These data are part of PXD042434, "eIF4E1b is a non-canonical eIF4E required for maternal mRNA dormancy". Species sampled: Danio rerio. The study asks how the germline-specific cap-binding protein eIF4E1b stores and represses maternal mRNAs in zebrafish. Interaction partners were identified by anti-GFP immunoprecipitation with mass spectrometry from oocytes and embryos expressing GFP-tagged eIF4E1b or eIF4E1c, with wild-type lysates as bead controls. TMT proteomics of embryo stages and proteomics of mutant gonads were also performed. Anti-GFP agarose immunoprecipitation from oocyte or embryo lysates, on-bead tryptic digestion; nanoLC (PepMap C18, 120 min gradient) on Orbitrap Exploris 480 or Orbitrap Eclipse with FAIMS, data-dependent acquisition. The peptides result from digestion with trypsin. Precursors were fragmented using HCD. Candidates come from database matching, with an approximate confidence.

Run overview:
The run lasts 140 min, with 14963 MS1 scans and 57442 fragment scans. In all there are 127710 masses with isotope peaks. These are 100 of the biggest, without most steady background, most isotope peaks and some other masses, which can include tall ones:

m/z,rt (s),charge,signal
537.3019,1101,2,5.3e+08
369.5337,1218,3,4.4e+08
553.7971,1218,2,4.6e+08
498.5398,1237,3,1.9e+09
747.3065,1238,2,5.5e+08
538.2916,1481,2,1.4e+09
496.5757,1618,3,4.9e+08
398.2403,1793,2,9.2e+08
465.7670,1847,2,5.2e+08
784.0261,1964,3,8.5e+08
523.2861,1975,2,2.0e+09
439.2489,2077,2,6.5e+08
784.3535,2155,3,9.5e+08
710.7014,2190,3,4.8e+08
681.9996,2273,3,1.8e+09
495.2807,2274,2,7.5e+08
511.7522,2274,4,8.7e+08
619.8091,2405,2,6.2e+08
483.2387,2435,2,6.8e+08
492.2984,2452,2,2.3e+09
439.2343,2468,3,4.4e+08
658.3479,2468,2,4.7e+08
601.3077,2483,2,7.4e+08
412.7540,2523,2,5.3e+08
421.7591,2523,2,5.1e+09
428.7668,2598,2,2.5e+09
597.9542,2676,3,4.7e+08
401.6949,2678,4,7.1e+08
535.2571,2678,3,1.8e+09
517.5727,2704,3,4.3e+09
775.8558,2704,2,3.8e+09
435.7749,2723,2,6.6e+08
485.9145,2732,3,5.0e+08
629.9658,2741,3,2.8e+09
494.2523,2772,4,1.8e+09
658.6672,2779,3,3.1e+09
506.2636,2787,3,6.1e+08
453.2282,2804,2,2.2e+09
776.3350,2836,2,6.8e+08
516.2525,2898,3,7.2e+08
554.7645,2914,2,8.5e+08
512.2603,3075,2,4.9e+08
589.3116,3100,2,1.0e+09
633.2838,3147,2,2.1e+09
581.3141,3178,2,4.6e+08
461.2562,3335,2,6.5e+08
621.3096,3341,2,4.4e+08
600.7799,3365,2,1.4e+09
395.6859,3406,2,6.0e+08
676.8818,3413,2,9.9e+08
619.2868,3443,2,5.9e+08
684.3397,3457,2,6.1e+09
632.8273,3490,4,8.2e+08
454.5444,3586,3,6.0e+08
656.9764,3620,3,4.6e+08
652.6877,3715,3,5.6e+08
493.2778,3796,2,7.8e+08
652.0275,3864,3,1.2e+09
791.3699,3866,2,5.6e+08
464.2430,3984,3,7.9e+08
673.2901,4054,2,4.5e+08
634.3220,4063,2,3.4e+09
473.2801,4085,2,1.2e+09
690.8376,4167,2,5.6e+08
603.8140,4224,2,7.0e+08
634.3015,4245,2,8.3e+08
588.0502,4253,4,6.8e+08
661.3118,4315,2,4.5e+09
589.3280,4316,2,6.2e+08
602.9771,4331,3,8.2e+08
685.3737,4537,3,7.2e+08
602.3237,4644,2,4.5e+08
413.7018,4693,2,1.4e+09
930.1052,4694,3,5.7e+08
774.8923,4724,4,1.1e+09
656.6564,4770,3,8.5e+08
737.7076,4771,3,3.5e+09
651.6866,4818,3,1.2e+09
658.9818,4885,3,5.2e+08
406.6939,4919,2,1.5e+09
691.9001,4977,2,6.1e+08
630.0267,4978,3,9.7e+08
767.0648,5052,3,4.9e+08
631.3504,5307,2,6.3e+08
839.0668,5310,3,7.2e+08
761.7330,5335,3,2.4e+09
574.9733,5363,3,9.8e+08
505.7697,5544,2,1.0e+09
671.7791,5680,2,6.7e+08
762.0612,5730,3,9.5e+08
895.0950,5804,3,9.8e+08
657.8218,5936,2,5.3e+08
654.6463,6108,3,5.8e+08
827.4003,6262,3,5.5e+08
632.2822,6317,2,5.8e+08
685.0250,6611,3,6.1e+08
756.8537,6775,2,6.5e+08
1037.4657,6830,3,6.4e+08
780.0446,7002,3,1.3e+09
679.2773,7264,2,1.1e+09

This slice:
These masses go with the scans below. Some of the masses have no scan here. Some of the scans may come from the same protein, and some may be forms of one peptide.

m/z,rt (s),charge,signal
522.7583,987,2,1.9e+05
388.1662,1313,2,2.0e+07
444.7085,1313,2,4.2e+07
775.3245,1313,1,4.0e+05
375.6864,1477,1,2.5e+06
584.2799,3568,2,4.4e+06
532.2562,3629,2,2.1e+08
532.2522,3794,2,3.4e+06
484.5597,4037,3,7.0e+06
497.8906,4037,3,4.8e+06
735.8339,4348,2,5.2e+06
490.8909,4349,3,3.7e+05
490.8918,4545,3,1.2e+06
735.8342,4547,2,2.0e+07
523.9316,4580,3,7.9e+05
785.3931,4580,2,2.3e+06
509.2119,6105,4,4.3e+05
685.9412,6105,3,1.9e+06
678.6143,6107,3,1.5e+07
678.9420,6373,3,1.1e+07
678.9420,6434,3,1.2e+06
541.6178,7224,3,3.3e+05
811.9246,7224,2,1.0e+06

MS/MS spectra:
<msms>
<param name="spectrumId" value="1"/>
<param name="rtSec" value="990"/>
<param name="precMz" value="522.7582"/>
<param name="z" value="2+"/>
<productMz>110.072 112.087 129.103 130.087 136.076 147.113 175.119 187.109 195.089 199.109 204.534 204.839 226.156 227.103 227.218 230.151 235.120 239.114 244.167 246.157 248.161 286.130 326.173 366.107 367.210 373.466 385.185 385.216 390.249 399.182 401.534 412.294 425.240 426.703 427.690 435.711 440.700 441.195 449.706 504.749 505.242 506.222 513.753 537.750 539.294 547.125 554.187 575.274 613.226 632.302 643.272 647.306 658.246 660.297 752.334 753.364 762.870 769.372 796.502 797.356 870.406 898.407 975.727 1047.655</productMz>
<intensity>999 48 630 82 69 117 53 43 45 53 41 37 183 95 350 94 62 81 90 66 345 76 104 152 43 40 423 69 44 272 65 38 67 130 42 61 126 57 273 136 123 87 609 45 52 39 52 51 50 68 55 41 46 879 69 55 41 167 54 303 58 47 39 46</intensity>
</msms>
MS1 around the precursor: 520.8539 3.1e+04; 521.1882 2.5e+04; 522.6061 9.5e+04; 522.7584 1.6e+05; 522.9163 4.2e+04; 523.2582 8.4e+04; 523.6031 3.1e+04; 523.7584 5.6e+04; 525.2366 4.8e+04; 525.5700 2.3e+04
Ion assignments: 147.113 [y1] | 248.161 [y2] | 385.216 [y3] | 539.294 [y5] | 506.222 [b4] | 660.297 [b6] | 797.356 [b7] | 399.182 [b7(2+)] | 898.407 [b8] | 449.706 [b8(2+)] | 129.103 [y1-H2O] | 130.087 [y1-NH3] | 230.151 [y2-H2O] | 367.210 [y3-H2O] | 643.272 [b6-NH3] | 440.700 [b8-H2O(2+)] | 441.195 [b8-NH3(2+)] | 632.302 [a6] | 870.406 [a8] | 513.753 [parent-H2O(2+)] | 195.089 [internal GH] | 239.114 [internal HT] | 110.072 [imm. H] | 112.087 [imm. R-NH3]
Assignment: RLSC[+45.9877]PGHTK (toss-up, 50%)
From: Novel galactose binding lectin domain containing protein (DKEY-240E12.6-001, A3KQB8), if the peptide is right

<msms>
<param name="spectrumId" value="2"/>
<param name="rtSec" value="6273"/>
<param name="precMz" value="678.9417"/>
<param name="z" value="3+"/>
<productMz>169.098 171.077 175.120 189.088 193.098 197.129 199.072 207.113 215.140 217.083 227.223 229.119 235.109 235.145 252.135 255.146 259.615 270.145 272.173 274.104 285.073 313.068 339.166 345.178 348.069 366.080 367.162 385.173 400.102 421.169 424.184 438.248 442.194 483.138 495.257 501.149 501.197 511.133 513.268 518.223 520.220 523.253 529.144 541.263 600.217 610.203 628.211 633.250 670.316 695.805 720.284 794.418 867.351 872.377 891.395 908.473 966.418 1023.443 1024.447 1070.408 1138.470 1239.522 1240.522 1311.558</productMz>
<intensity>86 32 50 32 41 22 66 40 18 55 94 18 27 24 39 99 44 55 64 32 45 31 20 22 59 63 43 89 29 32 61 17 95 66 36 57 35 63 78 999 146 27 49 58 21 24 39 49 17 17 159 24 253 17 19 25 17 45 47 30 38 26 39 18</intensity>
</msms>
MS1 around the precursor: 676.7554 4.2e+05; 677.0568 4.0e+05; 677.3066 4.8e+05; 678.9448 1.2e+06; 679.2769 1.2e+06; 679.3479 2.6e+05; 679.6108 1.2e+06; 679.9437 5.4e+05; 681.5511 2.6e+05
Ion assignments: 175.120 [y1] | 272.173 [y2] | 421.169 [y3] | 518.223 [y4] | 259.615 [y4(2+)] | 633.250 [y5] | 720.284 [y6] | 867.351 [y7] | 966.418 [y8] | 1023.443 [y9] | 1138.470 [y10] | 1239.522 [y11] | 217.083 [b2] | 366.080 [b3] | 529.144 [b4] | 628.211 [b5] | 255.146 [y2-NH3] | 501.197 [y4-NH3] | 199.072 [b2-H2O] | 348.069 [b3-H2O] | 511.133 [b4-H2O] | 610.203 [b5-H2O] | 189.088 [a2] | 501.149 [a4] | 600.217 [a5] | 169.098 [internal PA] | 197.129 [internal VP] | 207.113 [internal FS-CO] | 235.109 [internal FS] | 252.135 [internal PAT-H2O] | 270.145 [internal PAT] | 274.104 [internal TN[+0.9840]G] | 285.073 [internal C[+45.9877]Y-CO] | 313.068 [internal C[+45.9877]Y] | 385.173 [internal PATN[+0.9840]] | 400.102 [internal SC[+45.9877]Y] | 442.194 [internal PATN[+0.9840]G] | 541.263 [internal PATN[+0.9840]GV] | 1024.447 [y9+i] | 1240.522 [y11+i]
Assignment: ESC[+45.9877]YVPATN[+0.9840]GVFSDPC[+45.9877]PR (very likely, 90%)
From: Novel galactose binding lectin domain containing protein (DKEY-240E12.6-001, A3KQB8)

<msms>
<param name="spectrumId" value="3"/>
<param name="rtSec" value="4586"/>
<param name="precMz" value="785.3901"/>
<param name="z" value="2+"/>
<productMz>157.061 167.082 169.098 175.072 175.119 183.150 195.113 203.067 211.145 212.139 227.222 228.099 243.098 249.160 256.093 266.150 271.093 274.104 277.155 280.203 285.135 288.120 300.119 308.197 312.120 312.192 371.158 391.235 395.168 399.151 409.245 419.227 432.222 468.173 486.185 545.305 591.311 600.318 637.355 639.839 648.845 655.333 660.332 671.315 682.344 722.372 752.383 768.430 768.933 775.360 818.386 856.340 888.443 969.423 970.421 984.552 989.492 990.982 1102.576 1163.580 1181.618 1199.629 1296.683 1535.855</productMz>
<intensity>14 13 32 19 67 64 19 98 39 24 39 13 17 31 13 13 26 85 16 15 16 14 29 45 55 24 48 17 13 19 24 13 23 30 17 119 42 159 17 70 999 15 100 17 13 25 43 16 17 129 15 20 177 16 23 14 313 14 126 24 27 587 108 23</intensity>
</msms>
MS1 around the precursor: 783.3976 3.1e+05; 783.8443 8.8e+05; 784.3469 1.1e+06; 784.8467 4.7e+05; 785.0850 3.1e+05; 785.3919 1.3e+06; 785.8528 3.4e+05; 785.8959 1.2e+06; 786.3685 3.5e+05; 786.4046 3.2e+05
Ion assignments: 175.119 [y1] | 432.222 [y3] | 545.305 [y4] | 660.332 [y5] | 775.360 [y6] | 888.443 [y7] | 989.492 [y8] | 1102.576 [y9] | 1199.629 [y10] | 600.318 [y10(2+)] | 1296.683 [y11] | 648.845 [y11(2+)] | 203.067 [b2] | 274.104 [b3] | 371.158 [b4] | 682.344 [b7] | 1181.618 [y10-H2O] | 591.311 [y10-H2O(2+)] | 639.839 [y11-H2O(2+)] | 256.093 [b3-H2O] | 175.072 [a2] | 169.098 [internal AP] | 183.150 [internal PL-CO] | 195.113 [internal PP] | 211.145 [internal PL] | 266.150 [internal APP] | 308.197 [internal PPL] | 312.192 [internal PLT] | 409.245 [internal PPLT] | 637.355 [internal PPLTLD] | 655.333 [internal PLTLDD]
Assignment: SDAPPLTLDDIQER (near certain, 99%)
From: Acyl carrier protein (ndufab1b, F1QCE9)

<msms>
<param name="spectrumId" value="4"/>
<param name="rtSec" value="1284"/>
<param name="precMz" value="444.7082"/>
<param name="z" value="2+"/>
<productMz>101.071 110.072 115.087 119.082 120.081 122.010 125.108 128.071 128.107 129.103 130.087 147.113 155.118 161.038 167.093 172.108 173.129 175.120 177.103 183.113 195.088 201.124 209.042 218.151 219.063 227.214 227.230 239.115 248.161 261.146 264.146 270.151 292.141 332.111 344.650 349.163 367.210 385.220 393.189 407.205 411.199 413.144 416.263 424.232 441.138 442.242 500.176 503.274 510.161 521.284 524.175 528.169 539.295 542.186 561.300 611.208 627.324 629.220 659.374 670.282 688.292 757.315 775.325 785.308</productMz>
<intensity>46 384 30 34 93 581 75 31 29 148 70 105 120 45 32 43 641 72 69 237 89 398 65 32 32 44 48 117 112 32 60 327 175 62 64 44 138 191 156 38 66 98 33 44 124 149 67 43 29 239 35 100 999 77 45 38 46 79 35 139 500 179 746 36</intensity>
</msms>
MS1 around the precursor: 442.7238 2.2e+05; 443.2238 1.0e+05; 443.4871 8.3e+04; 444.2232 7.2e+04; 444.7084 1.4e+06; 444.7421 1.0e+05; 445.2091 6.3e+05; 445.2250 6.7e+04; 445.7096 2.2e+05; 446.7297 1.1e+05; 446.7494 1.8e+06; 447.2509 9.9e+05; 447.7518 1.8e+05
Ion assignments: 147.113 [y1] | 248.161 [y2] | 385.220 [y3] | 442.242 [y4] | 539.295 [y5] | 270.151 [y5(2+)] | 688.292 [y6] | 344.650 [y6(2+)] | 775.325 [y7] | 201.124 [b2] | 129.103 [y1-H2O] | 130.087 [y1-NH3] | 367.210 [y3-H2O] | 424.232 [y4-H2O] | 521.284 [y5-H2O] | 261.146 [y5-H2O(2+)] | 670.282 [y6-H2O] | 757.315 [y7-H2O] | 183.113 [b2-H2O] | 332.111 [b3-H2O] | 173.129 [a2] | 167.093 [internal GH-CO] | 195.088 [internal GH] | 239.115 [internal HT] | 292.141 [internal PGH] | 393.189 [internal PGHT] | 441.138 [internal C[+45.9877]PGH] | 110.072 [imm. H]
Assignment: LSC[+45.9877]PGHTK (very likely, 90%)
From: Novel galactose binding lectin domain containing protein (DKEY-240E12.6-001, A3KQB8)

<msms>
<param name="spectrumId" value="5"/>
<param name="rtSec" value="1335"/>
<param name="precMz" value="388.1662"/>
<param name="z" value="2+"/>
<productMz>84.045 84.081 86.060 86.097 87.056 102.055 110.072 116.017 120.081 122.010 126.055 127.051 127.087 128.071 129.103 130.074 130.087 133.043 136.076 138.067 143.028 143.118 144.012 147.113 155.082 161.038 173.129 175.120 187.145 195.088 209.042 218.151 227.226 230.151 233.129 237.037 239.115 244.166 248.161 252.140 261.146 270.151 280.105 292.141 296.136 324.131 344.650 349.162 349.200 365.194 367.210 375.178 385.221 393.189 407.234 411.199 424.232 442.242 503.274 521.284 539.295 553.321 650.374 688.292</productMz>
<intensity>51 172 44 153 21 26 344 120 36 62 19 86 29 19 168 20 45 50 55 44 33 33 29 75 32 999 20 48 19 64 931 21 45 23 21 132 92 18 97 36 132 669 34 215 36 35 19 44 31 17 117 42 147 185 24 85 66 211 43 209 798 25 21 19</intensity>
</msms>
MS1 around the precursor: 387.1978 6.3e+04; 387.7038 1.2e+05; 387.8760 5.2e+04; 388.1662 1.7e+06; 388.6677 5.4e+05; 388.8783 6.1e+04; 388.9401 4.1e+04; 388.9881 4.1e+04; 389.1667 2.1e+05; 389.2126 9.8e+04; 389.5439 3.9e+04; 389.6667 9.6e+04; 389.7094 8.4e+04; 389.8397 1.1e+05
Compared with scan 4, this peptide measures about 113.08 Da lighter. The two peak together, so the shorter may have broken off the longer in the ion source. Shared peaks include that scan's y1, y2, y3, y4, y5, y5(2+), y6 and y6(2+).
Ion assignments: 147.113 [y1] | 248.161 [y2] | 385.221 [y3] | 442.242 [y4] | 539.295 [y5] | 270.151 [y5(2+)] | 688.292 [y6] | 344.650 [y6(2+)] | 237.037 [b2] | 129.103 [y1-H2O] | 130.087 [y1-NH3] | 230.151 [y2-H2O] | 367.210 [y3-H2O] | 424.232 [y4-H2O] | 521.284 [y5-H2O] | 261.146 [y5-H2O(2+)] | 209.042 [a2] | 127.087 [internal PG-CO] | 155.082 [internal PG] | 195.088 [internal GH] | 239.115 [internal HT] | 292.141 [internal PGH] | 296.136 [internal GHT] | 393.189 [internal PGHT] | 84.081 [imm. K-NH3] | 110.072 [imm. H]
Assignment: SC[+45.9877]PGHTK (very likely, 90%)
From: Novel galactose binding lectin domain containing protein (DKEY-240E12.6-001, A3KQB8)

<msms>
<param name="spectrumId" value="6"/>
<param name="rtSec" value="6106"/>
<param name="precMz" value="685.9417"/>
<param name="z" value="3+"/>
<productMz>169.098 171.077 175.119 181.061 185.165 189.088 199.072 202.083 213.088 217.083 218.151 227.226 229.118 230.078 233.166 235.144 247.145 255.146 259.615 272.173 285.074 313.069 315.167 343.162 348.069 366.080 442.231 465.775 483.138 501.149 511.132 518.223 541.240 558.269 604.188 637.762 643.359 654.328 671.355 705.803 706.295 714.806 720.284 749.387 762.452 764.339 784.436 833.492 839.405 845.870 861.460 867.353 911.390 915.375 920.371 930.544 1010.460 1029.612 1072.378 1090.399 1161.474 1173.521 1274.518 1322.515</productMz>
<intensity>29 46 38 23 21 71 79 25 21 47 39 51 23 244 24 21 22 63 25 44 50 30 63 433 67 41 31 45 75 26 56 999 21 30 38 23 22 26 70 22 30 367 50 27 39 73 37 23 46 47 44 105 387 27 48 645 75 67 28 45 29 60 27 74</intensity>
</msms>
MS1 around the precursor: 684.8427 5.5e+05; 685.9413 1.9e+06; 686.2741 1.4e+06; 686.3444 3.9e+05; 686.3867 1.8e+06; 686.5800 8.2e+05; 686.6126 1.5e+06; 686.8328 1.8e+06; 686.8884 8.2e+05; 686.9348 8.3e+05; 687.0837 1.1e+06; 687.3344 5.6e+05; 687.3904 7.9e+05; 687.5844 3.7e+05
Ion assignments: none
Assignment: unknown

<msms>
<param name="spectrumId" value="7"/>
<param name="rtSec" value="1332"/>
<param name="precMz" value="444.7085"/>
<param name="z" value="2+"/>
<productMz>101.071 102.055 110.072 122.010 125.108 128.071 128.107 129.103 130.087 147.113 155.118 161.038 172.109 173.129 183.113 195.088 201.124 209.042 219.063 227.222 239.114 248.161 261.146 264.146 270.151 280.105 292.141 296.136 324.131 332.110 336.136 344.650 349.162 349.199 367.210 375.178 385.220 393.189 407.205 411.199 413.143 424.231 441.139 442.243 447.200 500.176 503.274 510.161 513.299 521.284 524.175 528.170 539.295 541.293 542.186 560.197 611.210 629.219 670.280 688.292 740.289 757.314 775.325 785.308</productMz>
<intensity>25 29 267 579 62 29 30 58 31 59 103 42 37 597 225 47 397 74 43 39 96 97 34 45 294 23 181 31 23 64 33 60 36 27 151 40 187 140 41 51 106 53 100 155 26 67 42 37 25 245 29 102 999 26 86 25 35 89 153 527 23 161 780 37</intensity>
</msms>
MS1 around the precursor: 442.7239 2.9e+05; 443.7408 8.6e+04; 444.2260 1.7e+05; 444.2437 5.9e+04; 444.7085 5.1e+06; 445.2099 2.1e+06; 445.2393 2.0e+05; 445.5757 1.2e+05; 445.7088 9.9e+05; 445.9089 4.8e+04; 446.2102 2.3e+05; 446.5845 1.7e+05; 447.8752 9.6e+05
Same precursor as scan 4. Shared peaks include scan 4's y2, y3, y4, y5, y5(2+), y6, y6(2+) and y7.
Ion assignments: 147.113 [y1] | 248.161 [y2] | 385.220 [y3] | 442.243 [y4] | 539.295 [y5] | 270.151 [y5(2+)] | 688.292 [y6] | 344.650 [y6(2+)] | 775.325 [y7] | 201.124 [b2] | 129.103 [y1-H2O] | 130.087 [y1-NH3] | 367.210 [y3-H2O] | 424.231 [y4-H2O] | 521.284 [y5-H2O] | 261.146 [y5-H2O(2+)] | 670.280 [y6-H2O] | 336.136 [y6-NH3(2+)] | 757.314 [y7-H2O] | 183.113 [b2-H2O] | 332.110 [b3-H2O] | 173.129 [a2] | 195.088 [internal GH] | 239.114 [internal HT] | 292.141 [internal PGH] | 296.136 [internal GHT] | 393.189 [internal PGHT] | 441.139 [internal C[+45.9877]PGH] | 110.072 [imm. H]
Assignment: LSC[+45.9877]PGHTK (very likely, 90%)
From: Novel galactose binding lectin domain containing protein (DKEY-240E12.6-001, A3KQB8)

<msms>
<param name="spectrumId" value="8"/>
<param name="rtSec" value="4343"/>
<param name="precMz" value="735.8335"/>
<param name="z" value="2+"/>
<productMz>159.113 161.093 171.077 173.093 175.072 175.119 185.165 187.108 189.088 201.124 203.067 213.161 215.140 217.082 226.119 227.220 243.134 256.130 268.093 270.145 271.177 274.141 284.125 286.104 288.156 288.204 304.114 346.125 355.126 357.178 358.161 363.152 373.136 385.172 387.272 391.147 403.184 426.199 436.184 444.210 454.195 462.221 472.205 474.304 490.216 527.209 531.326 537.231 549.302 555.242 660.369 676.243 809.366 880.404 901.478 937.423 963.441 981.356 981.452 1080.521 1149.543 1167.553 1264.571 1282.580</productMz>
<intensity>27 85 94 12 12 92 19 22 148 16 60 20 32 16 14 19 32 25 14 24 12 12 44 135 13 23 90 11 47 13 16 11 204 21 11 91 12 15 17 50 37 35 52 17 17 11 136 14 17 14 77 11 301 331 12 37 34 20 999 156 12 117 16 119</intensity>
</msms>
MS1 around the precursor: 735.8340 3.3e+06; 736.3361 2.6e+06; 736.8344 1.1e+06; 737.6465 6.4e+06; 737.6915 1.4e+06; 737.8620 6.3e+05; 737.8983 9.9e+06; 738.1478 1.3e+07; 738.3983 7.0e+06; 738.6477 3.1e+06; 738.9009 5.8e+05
Ion assignments: 175.119 [y1] | 288.204 [y2] | 387.272 [y3] | 474.304 [y4] | 531.326 [y5] | 660.369 [y6] | 809.366 [y7] | 880.404 [y8] | 981.452 [y9] | 1080.521 [y10] | 1167.553 [y11] | 1282.580 [y12] | 189.088 [b2] | 304.114 [b3] | 391.147 [b4] | 490.216 [b5] | 271.177 [y2-NH3] | 963.441 [y9-H2O] | 1149.543 [y11-H2O] | 1264.571 [y12-H2O] | 171.077 [b2-H2O] | 286.104 [b3-H2O] | 373.136 [b4-H2O] | 472.205 [b5-H2O] | 161.093 [a2] | 363.152 [a4] | 462.221 [a5] | 159.113 [internal SV-CO] | 173.093 [internal TA] | 175.072 [internal N[+0.9840]S-CO] | 185.165 [internal VL-CO] | 187.108 [internal SV] | 201.124 [internal VT] | 203.067 [internal N[+0.9840]S] | 213.161 [internal VL] | 217.082 [internal TN[+0.9840]] | 270.145 [internal SVT-H2O] | 288.156 [internal SVT] | 403.184 [internal TN[+0.9840]SV]
Assignment: STN[+0.9840]SVTAC[+45.9877]EGSVLR (very likely, 90%)
From: Novel galactose binding lectin domain containing protein (DKEY-240E12.6-001, A3KQB8)

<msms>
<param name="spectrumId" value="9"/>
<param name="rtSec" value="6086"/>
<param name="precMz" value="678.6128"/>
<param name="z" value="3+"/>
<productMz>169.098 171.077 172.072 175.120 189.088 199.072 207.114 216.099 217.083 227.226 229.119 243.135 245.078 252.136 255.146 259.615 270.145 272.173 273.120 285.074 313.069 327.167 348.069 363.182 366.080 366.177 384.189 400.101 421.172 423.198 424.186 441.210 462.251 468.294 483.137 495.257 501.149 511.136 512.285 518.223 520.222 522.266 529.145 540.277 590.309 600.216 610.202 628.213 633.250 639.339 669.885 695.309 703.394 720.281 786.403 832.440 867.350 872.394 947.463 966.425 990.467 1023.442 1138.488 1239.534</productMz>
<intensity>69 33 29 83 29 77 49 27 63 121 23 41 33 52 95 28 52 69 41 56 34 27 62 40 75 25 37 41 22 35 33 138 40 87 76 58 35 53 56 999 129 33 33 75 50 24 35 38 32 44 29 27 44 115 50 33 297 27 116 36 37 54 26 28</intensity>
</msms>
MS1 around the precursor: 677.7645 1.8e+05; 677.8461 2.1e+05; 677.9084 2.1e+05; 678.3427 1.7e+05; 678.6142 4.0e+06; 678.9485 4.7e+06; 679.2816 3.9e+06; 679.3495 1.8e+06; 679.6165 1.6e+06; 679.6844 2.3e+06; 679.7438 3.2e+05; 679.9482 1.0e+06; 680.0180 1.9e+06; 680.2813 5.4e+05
Against scan 2, this peptide measures about 0.99 Da lighter. Recurring here: that scan's y3, y4, y4(2+), y5, y6, y7, y8 and y9.
Ion assignments: 175.120 [y1] | 272.173 [y2] | 421.172 [y3] | 518.223 [y4] | 259.615 [y4(2+)] | 633.250 [y5] | 720.281 [y6] | 867.350 [y7] | 966.425 [y8] | 1023.442 [y9] | 217.083 [b2] | 366.080 [b3] | 529.145 [b4] | 628.213 [b5] | 255.146 [y2-NH3] | 695.309 [y13-NH3(2+)] | 199.072 [b2-H2O] | 348.069 [b3-H2O] | 511.136 [b4-H2O] | 610.202 [b5-H2O] | 189.088 [a2] | 501.149 [a4] | 600.216 [a5] | 169.098 [internal PA] | 172.072 [internal NG] | 216.099 [internal TN] | 252.136 [internal PAT-H2O] | 270.145 [internal PAT] | 273.120 [internal TNG] | 285.074 [internal C[+45.9877]Y-CO] | 313.069 [internal C[+45.9877]Y] | 384.189 [internal PATN] | 400.101 [internal SC[+45.9877]Y] | 441.210 [internal PATNG] | 540.277 [internal PATNGV]
Assignment: ESC[+45.9877]YVPATNGVFSDPC[+45.9877]PR (very likely, 90%)
From: Novel galactose binding lectin domain containing protein (DKEY-240E12.6-001, A3KQB8)

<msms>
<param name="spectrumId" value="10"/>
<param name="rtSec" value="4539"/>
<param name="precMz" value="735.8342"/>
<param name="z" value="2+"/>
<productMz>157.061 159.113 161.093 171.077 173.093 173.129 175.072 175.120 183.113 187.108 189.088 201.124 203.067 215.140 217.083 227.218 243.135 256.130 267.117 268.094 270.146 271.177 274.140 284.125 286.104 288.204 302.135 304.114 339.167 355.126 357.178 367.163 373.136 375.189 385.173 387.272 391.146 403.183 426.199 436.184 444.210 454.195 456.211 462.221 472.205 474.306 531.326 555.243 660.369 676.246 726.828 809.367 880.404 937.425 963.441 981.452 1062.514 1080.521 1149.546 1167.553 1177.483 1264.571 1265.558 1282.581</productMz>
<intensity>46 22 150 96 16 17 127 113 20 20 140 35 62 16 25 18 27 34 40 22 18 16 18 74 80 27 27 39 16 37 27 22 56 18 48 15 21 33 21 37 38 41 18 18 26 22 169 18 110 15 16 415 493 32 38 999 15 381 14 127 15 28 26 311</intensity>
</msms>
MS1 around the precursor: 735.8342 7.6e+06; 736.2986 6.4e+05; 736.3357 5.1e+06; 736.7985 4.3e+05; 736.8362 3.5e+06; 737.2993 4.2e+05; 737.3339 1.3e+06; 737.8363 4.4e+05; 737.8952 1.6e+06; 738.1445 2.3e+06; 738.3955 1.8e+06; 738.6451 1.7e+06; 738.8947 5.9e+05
Same precursor as scan 8, but 3 min later. The peaks in common include that scan's y5, y6, y7, y8, y9, y10, y11 and y12.
Ion assignments: 175.120 [y1] | 288.204 [y2] | 387.272 [y3] | 474.306 [y4] | 531.326 [y5] | 660.369 [y6] | 809.367 [y7] | 880.404 [y8] | 981.452 [y9] | 1080.521 [y10] | 1167.553 [y11] | 1282.581 [y12] | 189.088 [b2] | 304.114 [b3] | 391.146 [b4] | 271.177 [y2-NH3] | 963.441 [y9-H2O] | 1062.514 [y10-H2O] | 1149.546 [y11-H2O] | 1264.571 [y12-H2O] | 1265.558 [y12-NH3] | 171.077 [b2-H2O] | 286.104 [b3-H2O] | 373.136 [b4-H2O] | 472.205 [b5-H2O] | 161.093 [a2] | 726.828 [parent-H2O(2+)] | 159.113 [internal SV-CO] | 173.093 [internal TA] | 173.129 [internal VT-CO] | 175.072 [internal N[+0.9840]S-CO] | 183.113 [internal VT-H2O] | 187.108 [internal SV] | 201.124 [internal VT] | 203.067 [internal N[+0.9840]S] | 217.083 [internal TN[+0.9840]] | 284.125 [internal N[+0.9840]SV-H2O] | 302.135 [internal N[+0.9840]SV] | 403.183 [internal TN[+0.9840]SV]
Assignment: STN[+0.9840]SVTAC[+45.9877]EGSVLR (very likely, 90%)
From: Novel galactose binding lectin domain containing protein (DKEY-240E12.6-001, A3KQB8)

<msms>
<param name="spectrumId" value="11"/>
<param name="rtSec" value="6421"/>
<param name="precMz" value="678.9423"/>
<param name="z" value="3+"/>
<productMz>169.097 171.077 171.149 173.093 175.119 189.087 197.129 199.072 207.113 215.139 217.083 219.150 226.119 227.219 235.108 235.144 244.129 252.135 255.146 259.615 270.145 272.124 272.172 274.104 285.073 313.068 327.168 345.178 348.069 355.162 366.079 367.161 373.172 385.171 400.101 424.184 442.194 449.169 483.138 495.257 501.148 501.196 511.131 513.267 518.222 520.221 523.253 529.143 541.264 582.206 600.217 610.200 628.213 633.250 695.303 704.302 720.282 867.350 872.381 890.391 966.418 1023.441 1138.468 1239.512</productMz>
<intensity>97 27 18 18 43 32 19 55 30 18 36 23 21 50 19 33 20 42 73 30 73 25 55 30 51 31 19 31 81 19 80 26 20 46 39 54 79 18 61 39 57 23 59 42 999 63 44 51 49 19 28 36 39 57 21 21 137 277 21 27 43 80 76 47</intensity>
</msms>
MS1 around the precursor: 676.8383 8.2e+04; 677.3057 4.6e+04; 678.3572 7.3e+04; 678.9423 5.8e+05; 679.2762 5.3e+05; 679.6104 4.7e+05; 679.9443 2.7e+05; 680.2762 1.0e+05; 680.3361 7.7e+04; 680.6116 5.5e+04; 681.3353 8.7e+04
Same precursor as scan 2, but 2 min later. The peaks in common include scan 2's y4(2+), y5, y6, y7, y8, y9, y10 and y11.
Ion assignments: 175.119 [y1] | 272.172 [y2] | 518.222 [y4] | 259.615 [y4(2+)] | 633.250 [y5] | 720.282 [y6] | 867.350 [y7] | 966.418 [y8] | 1023.441 [y9] | 1138.468 [y10] | 1239.512 [y11] | 704.302 [y13(2+)] | 217.083 [b2] | 366.079 [b3] | 529.143 [b4] | 628.213 [b5] | 255.146 [y2-NH3] | 501.196 [y4-NH3] | 695.303 [y13-H2O(2+)] | 199.072 [b2-H2O] | 348.069 [b3-H2O] | 511.131 [b4-H2O] | 610.200 [b5-H2O] | 189.087 [a2] | 501.148 [a4] | 600.217 [a5] | 169.097 [internal PA] | 173.093 [internal AT] | 197.129 [internal VP] | 207.113 [internal FS-CO] | 235.108 [internal FS] | 252.135 [internal PAT-H2O] | 270.145 [internal PAT] | 272.124 [internal N[+0.9840]GV] | 274.104 [internal TN[+0.9840]G] | 285.073 [internal C[+45.9877]Y-CO] | 313.068 [internal C[+45.9877]Y] | 373.172 [internal TN[+0.9840]GV] | 385.171 [internal PATN[+0.9840]] | 400.101 [internal SC[+45.9877]Y] | 442.194 [internal PATN[+0.9840]G] | 541.264 [internal PATN[+0.9840]GV]
Assignment: ESC[+45.9877]YVPATN[+0.9840]GVFSDPC[+45.9877]PR (very likely, 90%)
From: Novel galactose binding lectin domain containing protein (DKEY-240E12.6-001, A3KQB8)

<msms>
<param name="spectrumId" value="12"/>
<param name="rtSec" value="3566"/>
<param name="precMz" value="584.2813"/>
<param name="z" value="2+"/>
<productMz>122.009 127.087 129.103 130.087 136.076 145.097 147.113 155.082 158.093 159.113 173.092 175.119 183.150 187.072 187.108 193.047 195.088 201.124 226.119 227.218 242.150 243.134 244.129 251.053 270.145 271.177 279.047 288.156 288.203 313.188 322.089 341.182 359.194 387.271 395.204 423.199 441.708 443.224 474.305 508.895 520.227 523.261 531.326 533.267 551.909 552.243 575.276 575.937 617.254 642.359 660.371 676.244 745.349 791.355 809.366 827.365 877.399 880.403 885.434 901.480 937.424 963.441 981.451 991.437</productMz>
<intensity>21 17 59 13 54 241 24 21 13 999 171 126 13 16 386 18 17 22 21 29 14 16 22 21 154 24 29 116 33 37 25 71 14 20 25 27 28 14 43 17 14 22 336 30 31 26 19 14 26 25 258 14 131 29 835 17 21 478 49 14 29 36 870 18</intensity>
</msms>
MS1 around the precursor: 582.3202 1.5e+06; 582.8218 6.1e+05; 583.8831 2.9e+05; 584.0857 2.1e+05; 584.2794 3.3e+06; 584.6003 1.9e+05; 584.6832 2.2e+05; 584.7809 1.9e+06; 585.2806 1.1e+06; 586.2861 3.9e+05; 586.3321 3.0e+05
Compared with scan 8, the neutral mass is about 303.10 Da lighter. Shared peaks include scan 8's y2, y3, y4, y5, y6, y7, y8 and y9. Moved by the same mass: scan 8's b5 to 187.108 (b2 here).
Ion assignments: 175.119 [y1] | 288.203 [y2] | 387.271 [y3] | 474.305 [y4] | 531.326 [y5] | 660.371 [y6] | 809.366 [y7] | 880.403 [y8] | 981.451 [y9] | 187.108 [b2] | 288.156 [b3] | 359.194 [b4] | 158.093 [y1-NH3] | 271.177 [y2-NH3] | 642.359 [y6-H2O] | 791.355 [y7-H2O] | 963.441 [y9-H2O] | 270.145 [b3-H2O] | 341.182 [b4-H2O] | 676.244 [b7-H2O] | 159.113 [a2] | 575.276 [parent-H2O(2+)] | 145.097 [internal TA-CO] | 155.082 [internal TA-H2O] | 173.092 [internal TA] | 187.072 [internal EG] | 201.124 [internal VT] | 226.119 [internal GSV-H2O] | 244.129 [internal GSV] | 251.053 [internal C[+45.9877]E-CO] | 279.047 [internal C[+45.9877]E] | 322.089 [internal TAC[+45.9877]]
Assignment: SVTAC[+45.9877]EGSVLR (very likely, 90%)
From: Novel galactose binding lectin domain containing protein (DKEY-240E12.6-001, A3KQB8)

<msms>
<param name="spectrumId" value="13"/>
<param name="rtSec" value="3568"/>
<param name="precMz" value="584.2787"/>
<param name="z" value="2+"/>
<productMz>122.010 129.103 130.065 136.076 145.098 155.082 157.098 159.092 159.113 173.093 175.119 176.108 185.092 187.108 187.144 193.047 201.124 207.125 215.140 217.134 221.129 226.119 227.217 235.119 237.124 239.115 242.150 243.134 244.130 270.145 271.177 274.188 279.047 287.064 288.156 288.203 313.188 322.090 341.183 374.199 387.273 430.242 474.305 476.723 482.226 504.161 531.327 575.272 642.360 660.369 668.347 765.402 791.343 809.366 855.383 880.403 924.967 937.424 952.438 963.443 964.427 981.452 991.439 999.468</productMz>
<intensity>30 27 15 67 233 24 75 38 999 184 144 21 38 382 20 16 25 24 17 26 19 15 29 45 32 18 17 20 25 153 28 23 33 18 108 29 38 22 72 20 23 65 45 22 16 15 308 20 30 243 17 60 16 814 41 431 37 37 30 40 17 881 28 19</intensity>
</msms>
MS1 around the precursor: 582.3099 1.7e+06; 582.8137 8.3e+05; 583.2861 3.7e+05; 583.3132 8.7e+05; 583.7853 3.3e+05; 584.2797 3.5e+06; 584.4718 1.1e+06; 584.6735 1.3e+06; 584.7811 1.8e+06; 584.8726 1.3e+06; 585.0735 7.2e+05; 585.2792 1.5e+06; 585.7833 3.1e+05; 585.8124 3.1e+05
The same precursor as scan 12 and at about the same time. Recurring here: scan 12's y2, y3, y4, y5, y6, y7, y8 and y9.
Ion assignments: 175.119 [y1] | 288.203 [y2] | 387.273 [y3] | 474.305 [y4] | 531.327 [y5] | 660.369 [y6] | 809.366 [y7] | 880.403 [y8] | 981.452 [y9] | 187.108 [b2] | 288.156 [b3] | 271.177 [y2-NH3] | 642.360 [y6-H2O] | 963.443 [y9-H2O] | 964.427 [y9-NH3] | 482.226 [y9-H2O(2+)] | 270.145 [b3-H2O] | 341.183 [b4-H2O] | 159.113 [a2] | 575.272 [parent-H2O(2+)] | 145.098 [internal TA-CO] | 155.082 [internal TA-H2O] | 173.093 [internal TA] | 201.124 [internal VT] | 226.119 [internal GSV-H2O] | 244.130 [internal GSV] | 279.047 [internal C[+45.9877]E] | 322.090 [internal TAC[+45.9877]]
Assignment: SVTAC[+45.9877]EGSVLR (very likely, 90%)
From: Novel galactose binding lectin domain containing protein (DKEY-240E12.6-001, A3KQB8)

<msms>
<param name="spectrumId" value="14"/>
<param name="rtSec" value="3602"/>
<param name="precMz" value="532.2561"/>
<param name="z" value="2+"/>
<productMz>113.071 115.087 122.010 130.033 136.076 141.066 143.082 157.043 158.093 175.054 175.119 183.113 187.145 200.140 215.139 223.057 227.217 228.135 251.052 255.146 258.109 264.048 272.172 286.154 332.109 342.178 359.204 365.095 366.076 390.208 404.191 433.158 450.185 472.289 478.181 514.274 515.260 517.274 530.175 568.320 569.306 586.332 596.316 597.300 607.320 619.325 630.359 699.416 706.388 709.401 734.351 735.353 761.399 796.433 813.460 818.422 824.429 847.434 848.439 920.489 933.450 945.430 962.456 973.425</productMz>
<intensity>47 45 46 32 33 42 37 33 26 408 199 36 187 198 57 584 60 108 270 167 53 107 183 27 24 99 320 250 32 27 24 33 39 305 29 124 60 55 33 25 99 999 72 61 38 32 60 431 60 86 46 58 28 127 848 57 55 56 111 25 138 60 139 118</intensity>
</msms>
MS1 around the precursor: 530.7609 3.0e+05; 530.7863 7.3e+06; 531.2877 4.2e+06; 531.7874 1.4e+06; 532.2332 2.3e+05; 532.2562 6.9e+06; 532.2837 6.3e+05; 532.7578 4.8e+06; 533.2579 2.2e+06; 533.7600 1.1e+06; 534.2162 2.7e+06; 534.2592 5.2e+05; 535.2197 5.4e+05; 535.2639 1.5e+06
Ion assignments: 175.119 [y1] | 272.172 [y2] | 359.204 [y3] | 472.289 [y4] | 586.332 [y5] | 699.416 [y6] | 813.460 [y7] | 962.456 [y8] | 251.052 [b2] | 365.095 [b3] | 478.181 [b4] | 158.093 [y1-NH3] | 255.146 [y2-NH3] | 342.178 [y3-NH3] | 228.135 [y4-NH3(2+)] | 568.320 [y5-H2O] | 569.306 [y5-NH3] | 796.433 [y7-NH3] | 945.430 [y8-NH3] | 223.057 [a2] | 450.185 [a4] | 264.048 [internal C[+45.9877]N]
Assignment: TC[+45.9877]NINLSPR (very likely, 90%)
From: Novel galactose binding lectin domain containing protein (DKEY-240E12.6-001, A3KQB8)

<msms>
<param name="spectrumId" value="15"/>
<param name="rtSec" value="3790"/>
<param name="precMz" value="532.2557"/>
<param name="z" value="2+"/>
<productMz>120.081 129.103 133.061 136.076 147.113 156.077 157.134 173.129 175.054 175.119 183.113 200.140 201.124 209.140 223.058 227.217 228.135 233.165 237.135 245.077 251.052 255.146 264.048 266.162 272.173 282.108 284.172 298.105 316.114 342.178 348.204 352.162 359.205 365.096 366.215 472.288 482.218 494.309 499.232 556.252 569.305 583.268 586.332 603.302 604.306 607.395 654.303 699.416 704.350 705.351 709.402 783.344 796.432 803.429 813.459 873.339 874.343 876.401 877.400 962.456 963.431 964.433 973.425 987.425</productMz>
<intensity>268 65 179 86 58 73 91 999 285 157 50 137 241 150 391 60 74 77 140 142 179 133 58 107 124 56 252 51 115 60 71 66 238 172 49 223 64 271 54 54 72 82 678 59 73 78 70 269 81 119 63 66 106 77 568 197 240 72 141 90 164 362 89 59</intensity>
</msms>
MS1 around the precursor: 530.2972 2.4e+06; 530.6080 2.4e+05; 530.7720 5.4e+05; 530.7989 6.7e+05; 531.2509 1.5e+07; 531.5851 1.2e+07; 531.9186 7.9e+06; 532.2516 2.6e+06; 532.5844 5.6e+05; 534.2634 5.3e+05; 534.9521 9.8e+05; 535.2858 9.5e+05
The same precursor as scan 14, but 3 min later. The peaks in common include scan 14's y1, y2, y3, y4, y5, y6, y7 and y8.
Ion assignments: 175.119 [y1] | 272.173 [y2] | 359.205 [y3] | 472.288 [y4] | 586.332 [y5] | 699.416 [y6] | 813.459 [y7] | 962.456 [y8] | 251.052 [b2] | 365.096 [b3] | 255.146 [y2-NH3] | 342.178 [y3-NH3] | 228.135 [y4-NH3(2+)] | 569.305 [y5-NH3] | 796.432 [y7-NH3] | 223.058 [a2]
Assignment: TC[+45.9877]NINLSPR (very likely, 90%)
From: Novel galactose binding lectin domain containing protein (DKEY-240E12.6-001, A3KQB8)
Another precursor seems to contribute: HVDFGSDDIIPLHK (3+), giving 147.113 [y1] | 237.135 [b2] | 284.172 [y2] | 352.162 [b3] | 494.309 [y4] | 499.232 [b4] | 556.252 [b5] | 607.395 [y5] | 873.339 [b8]

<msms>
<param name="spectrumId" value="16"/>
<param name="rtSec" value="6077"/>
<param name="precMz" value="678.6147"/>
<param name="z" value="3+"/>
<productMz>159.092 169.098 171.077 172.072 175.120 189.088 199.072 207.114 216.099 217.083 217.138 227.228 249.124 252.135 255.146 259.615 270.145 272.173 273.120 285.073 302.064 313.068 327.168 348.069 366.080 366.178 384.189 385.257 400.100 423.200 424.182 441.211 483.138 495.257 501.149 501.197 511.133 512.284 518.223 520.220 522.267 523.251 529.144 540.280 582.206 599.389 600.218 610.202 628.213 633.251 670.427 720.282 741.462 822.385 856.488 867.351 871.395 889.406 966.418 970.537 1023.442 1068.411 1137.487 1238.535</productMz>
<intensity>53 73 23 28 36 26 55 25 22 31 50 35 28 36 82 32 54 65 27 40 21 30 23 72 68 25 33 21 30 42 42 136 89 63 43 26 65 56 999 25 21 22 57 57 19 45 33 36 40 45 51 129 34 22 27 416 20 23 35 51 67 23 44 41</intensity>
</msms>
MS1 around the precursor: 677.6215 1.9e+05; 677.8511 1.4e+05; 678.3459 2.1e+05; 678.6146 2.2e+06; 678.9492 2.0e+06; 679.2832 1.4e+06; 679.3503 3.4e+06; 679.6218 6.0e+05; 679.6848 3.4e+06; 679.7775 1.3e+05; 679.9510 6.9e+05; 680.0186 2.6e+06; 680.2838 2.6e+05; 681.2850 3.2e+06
The same precursor as scan 9 and at about the same time. Recurring here: scan 9's y2, y4, y4(2+), y5, y6, y7, y8 and y9.
Ion assignments: 175.120 [y1] | 272.173 [y2] | 518.223 [y4] | 259.615 [y4(2+)] | 633.251 [y5] | 720.282 [y6] | 867.351 [y7] | 966.418 [y8] | 1023.442 [y9] | 1137.487 [y10] | 1238.535 [y11] | 217.083 [b2] | 366.080 [b3] | 529.144 [b4] | 628.213 [b5] | 1068.411 [b10] | 255.146 [y2-NH3] | 501.197 [y4-NH3] | 199.072 [b2-H2O] | 348.069 [b3-H2O] | 511.133 [b4-H2O] | 610.202 [b5-H2O] | 189.088 [a2] | 501.149 [a4] | 600.218 [a5] | 169.098 [internal PA] | 172.072 [internal NG] | 216.099 [internal TN] | 252.135 [internal PAT-H2O] | 270.145 [internal PAT] | 273.120 [internal TNG] | 285.073 [internal C[+45.9877]Y-CO] | 313.068 [internal C[+45.9877]Y] | 384.189 [internal PATN] | 400.100 [internal SC[+45.9877]Y] | 441.211 [internal PATNG] | 540.280 [internal PATNGV]
Assignment: ESC[+45.9877]YVPATNGVFSDPC[+45.9877]PR (very likely, 90%)
From: Novel galactose binding lectin domain containing protein (DKEY-240E12.6-001, A3KQB8)

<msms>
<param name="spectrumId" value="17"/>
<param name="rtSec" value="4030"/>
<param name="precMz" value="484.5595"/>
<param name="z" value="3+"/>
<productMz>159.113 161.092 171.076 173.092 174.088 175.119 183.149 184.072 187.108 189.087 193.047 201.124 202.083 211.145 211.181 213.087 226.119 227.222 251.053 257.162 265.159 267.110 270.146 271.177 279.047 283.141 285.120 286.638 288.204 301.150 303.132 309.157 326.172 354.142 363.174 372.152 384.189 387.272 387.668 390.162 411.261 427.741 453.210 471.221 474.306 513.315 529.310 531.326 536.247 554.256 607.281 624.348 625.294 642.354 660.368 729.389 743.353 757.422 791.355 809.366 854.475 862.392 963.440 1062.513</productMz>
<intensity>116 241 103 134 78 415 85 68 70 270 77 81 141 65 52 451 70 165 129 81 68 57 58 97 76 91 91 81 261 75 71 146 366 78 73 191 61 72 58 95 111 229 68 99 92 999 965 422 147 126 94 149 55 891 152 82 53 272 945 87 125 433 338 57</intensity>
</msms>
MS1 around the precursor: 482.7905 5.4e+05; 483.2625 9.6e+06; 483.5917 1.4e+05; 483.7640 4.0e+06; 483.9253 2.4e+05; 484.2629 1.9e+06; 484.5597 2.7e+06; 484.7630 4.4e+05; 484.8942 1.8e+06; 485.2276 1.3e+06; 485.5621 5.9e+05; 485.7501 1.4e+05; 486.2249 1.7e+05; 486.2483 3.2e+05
Ion assignments: none
Assignment: unidentified

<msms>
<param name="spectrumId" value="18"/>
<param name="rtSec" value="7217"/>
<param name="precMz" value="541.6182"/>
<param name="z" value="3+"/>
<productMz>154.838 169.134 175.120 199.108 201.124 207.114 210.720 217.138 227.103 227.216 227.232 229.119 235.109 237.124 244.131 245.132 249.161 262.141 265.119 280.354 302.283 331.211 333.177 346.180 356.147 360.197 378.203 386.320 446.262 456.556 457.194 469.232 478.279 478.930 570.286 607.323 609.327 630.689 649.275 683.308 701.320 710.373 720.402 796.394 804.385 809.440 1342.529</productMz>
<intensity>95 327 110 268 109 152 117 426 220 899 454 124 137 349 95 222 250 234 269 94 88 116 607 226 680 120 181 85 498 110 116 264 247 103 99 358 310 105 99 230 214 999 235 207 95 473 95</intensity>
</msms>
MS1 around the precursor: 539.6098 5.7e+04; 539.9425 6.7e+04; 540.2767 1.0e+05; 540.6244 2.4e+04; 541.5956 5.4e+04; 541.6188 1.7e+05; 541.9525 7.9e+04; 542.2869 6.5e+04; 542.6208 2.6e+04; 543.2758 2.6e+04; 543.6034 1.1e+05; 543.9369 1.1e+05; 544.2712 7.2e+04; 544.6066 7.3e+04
Ion assignments: 262.141 [y2] | 333.177 [y3] | 446.262 [y4] | 609.327 [y5] | 710.373 [y6] | 809.440 [y7] | 245.132 [b2] | 346.180 [b3] | 701.320 [b6] | 244.131 [y2-H2O] | 683.308 [b6-H2O] | 796.394 [b7-H2O] | 217.138 [a2] | 356.147 [internal PEE] | 378.203 [internal TYI] | 457.194 [internal TPEE] | 469.232 [internal PEEI]
Assignment: LMTPEEIVTYIADK (near certain, 99%)
From: Acyl carrier protein (ndufab1b, F1QCE9)

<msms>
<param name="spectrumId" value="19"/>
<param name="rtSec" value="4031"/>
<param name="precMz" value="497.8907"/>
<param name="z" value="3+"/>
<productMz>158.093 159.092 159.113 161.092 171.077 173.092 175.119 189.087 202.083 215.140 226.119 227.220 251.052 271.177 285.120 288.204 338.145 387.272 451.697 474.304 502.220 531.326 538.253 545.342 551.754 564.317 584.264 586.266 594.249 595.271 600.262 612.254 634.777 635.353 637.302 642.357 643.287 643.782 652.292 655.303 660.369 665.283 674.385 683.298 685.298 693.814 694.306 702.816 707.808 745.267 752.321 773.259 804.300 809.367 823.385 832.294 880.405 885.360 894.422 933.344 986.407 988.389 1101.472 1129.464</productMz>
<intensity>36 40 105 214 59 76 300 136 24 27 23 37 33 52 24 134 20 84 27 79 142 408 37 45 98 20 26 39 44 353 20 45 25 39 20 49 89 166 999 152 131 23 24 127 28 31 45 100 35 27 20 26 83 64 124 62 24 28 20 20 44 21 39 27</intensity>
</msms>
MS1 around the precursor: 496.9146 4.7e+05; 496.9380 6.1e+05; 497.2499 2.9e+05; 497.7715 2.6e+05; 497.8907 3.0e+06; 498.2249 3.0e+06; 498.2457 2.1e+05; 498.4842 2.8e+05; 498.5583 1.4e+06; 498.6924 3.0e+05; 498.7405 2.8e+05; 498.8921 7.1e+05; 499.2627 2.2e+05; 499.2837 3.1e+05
Ion assignments: none
Assignment: unidentified

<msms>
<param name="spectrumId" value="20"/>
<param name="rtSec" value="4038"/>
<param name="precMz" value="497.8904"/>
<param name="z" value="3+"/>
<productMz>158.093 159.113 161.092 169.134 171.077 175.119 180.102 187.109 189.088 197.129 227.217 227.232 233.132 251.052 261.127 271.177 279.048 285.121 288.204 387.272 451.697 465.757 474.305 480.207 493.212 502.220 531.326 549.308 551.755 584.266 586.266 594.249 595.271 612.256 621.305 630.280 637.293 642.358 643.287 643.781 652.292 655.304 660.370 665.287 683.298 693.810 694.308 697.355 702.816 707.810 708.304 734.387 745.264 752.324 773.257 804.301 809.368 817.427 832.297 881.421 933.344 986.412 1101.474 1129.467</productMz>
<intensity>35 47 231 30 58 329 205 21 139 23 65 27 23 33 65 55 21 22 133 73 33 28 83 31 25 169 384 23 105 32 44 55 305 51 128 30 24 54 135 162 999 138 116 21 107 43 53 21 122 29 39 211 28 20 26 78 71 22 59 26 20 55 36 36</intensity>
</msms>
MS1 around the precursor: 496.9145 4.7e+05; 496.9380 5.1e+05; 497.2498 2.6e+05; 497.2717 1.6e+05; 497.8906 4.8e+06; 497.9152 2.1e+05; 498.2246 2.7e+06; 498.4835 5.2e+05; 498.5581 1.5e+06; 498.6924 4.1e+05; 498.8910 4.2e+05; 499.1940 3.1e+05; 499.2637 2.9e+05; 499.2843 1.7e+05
Ion assignments: none
Assignment: no reliable match

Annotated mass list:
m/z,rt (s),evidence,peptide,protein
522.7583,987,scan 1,RLSC[+45.9877]PGHTK (uncertain),"DKEY-240E12.6-001, if the peptide is right"
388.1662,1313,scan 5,SC[+45.9877]PGHTK,DKEY-240E12.6-001
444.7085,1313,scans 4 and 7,LSC[+45.9877]PGHTK,DKEY-240E12.6-001
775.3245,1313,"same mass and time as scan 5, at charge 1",SC[+45.9877]PGHTK,DKEY-240E12.6-001
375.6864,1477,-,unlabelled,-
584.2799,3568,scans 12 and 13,SVTAC[+45.9877]EGSVLR,DKEY-240E12.6-001
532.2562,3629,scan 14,TC[+45.9877]NINLSPR,DKEY-240E12.6-001
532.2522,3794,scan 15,TC[+45.9877]NINLSPR,DKEY-240E12.6-001
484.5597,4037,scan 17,unlabelled,-
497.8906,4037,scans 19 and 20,unlabelled,-
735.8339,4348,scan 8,STN[+0.9840]SVTAC[+45.9877]EGSVLR,DKEY-240E12.6-001
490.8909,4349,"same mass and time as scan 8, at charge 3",STN[+0.9840]SVTAC[+45.9877]EGSVLR,DKEY-240E12.6-001
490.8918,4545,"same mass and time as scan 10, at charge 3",STN[+0.9840]SVTAC[+45.9877]EGSVLR,DKEY-240E12.6-001
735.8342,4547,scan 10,STN[+0.9840]SVTAC[+45.9877]EGSVLR,DKEY-240E12.6-001
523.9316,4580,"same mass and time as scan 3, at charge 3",SDAPPLTLDDIQER,ndufab1b
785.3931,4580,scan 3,SDAPPLTLDDIQER,ndufab1b
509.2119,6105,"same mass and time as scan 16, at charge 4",ESC[+45.9877]YVPATNGVFSDPC[+45.9877]PR,DKEY-240E12.6-001
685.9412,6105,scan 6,unlabelled,-
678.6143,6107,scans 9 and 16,ESC[+45.9877]YVPATNGVFSDPC[+45.9877]PR,DKEY-240E12.6-001
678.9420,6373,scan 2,ESC[+45.9877]YVPATN[+0.9840]GVFSDPC[+45.9877]PR,DKEY-240E12.6-001
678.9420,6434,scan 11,ESC[+45.9877]YVPATN[+0.9840]GVFSDPC[+45.9877]PR,DKEY-240E12.6-001
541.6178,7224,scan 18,LMTPEEIVTYIADK,ndufab1b
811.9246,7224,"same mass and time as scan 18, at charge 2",LMTPEEIVTYIADK,ndufab1b

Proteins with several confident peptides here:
- Scans 2, 4, 5, 7, 8, 9, 10, 11, 12, 13, 14, 15 and 16: 6 peptides of Novel galactose binding lectin domain containing protein (DKEY-240E12.6-001, A3KQB8). These scans cover residues 38-59, 74-82 and 106-123 of its 139 residues. Scan 1 may belong here too.
- Scans 3 and 18: 2 peptides of Acyl carrier protein (ndufab1b, F1QCE9). These scans cover residues 66-79 and 135-148 of its 153 residues.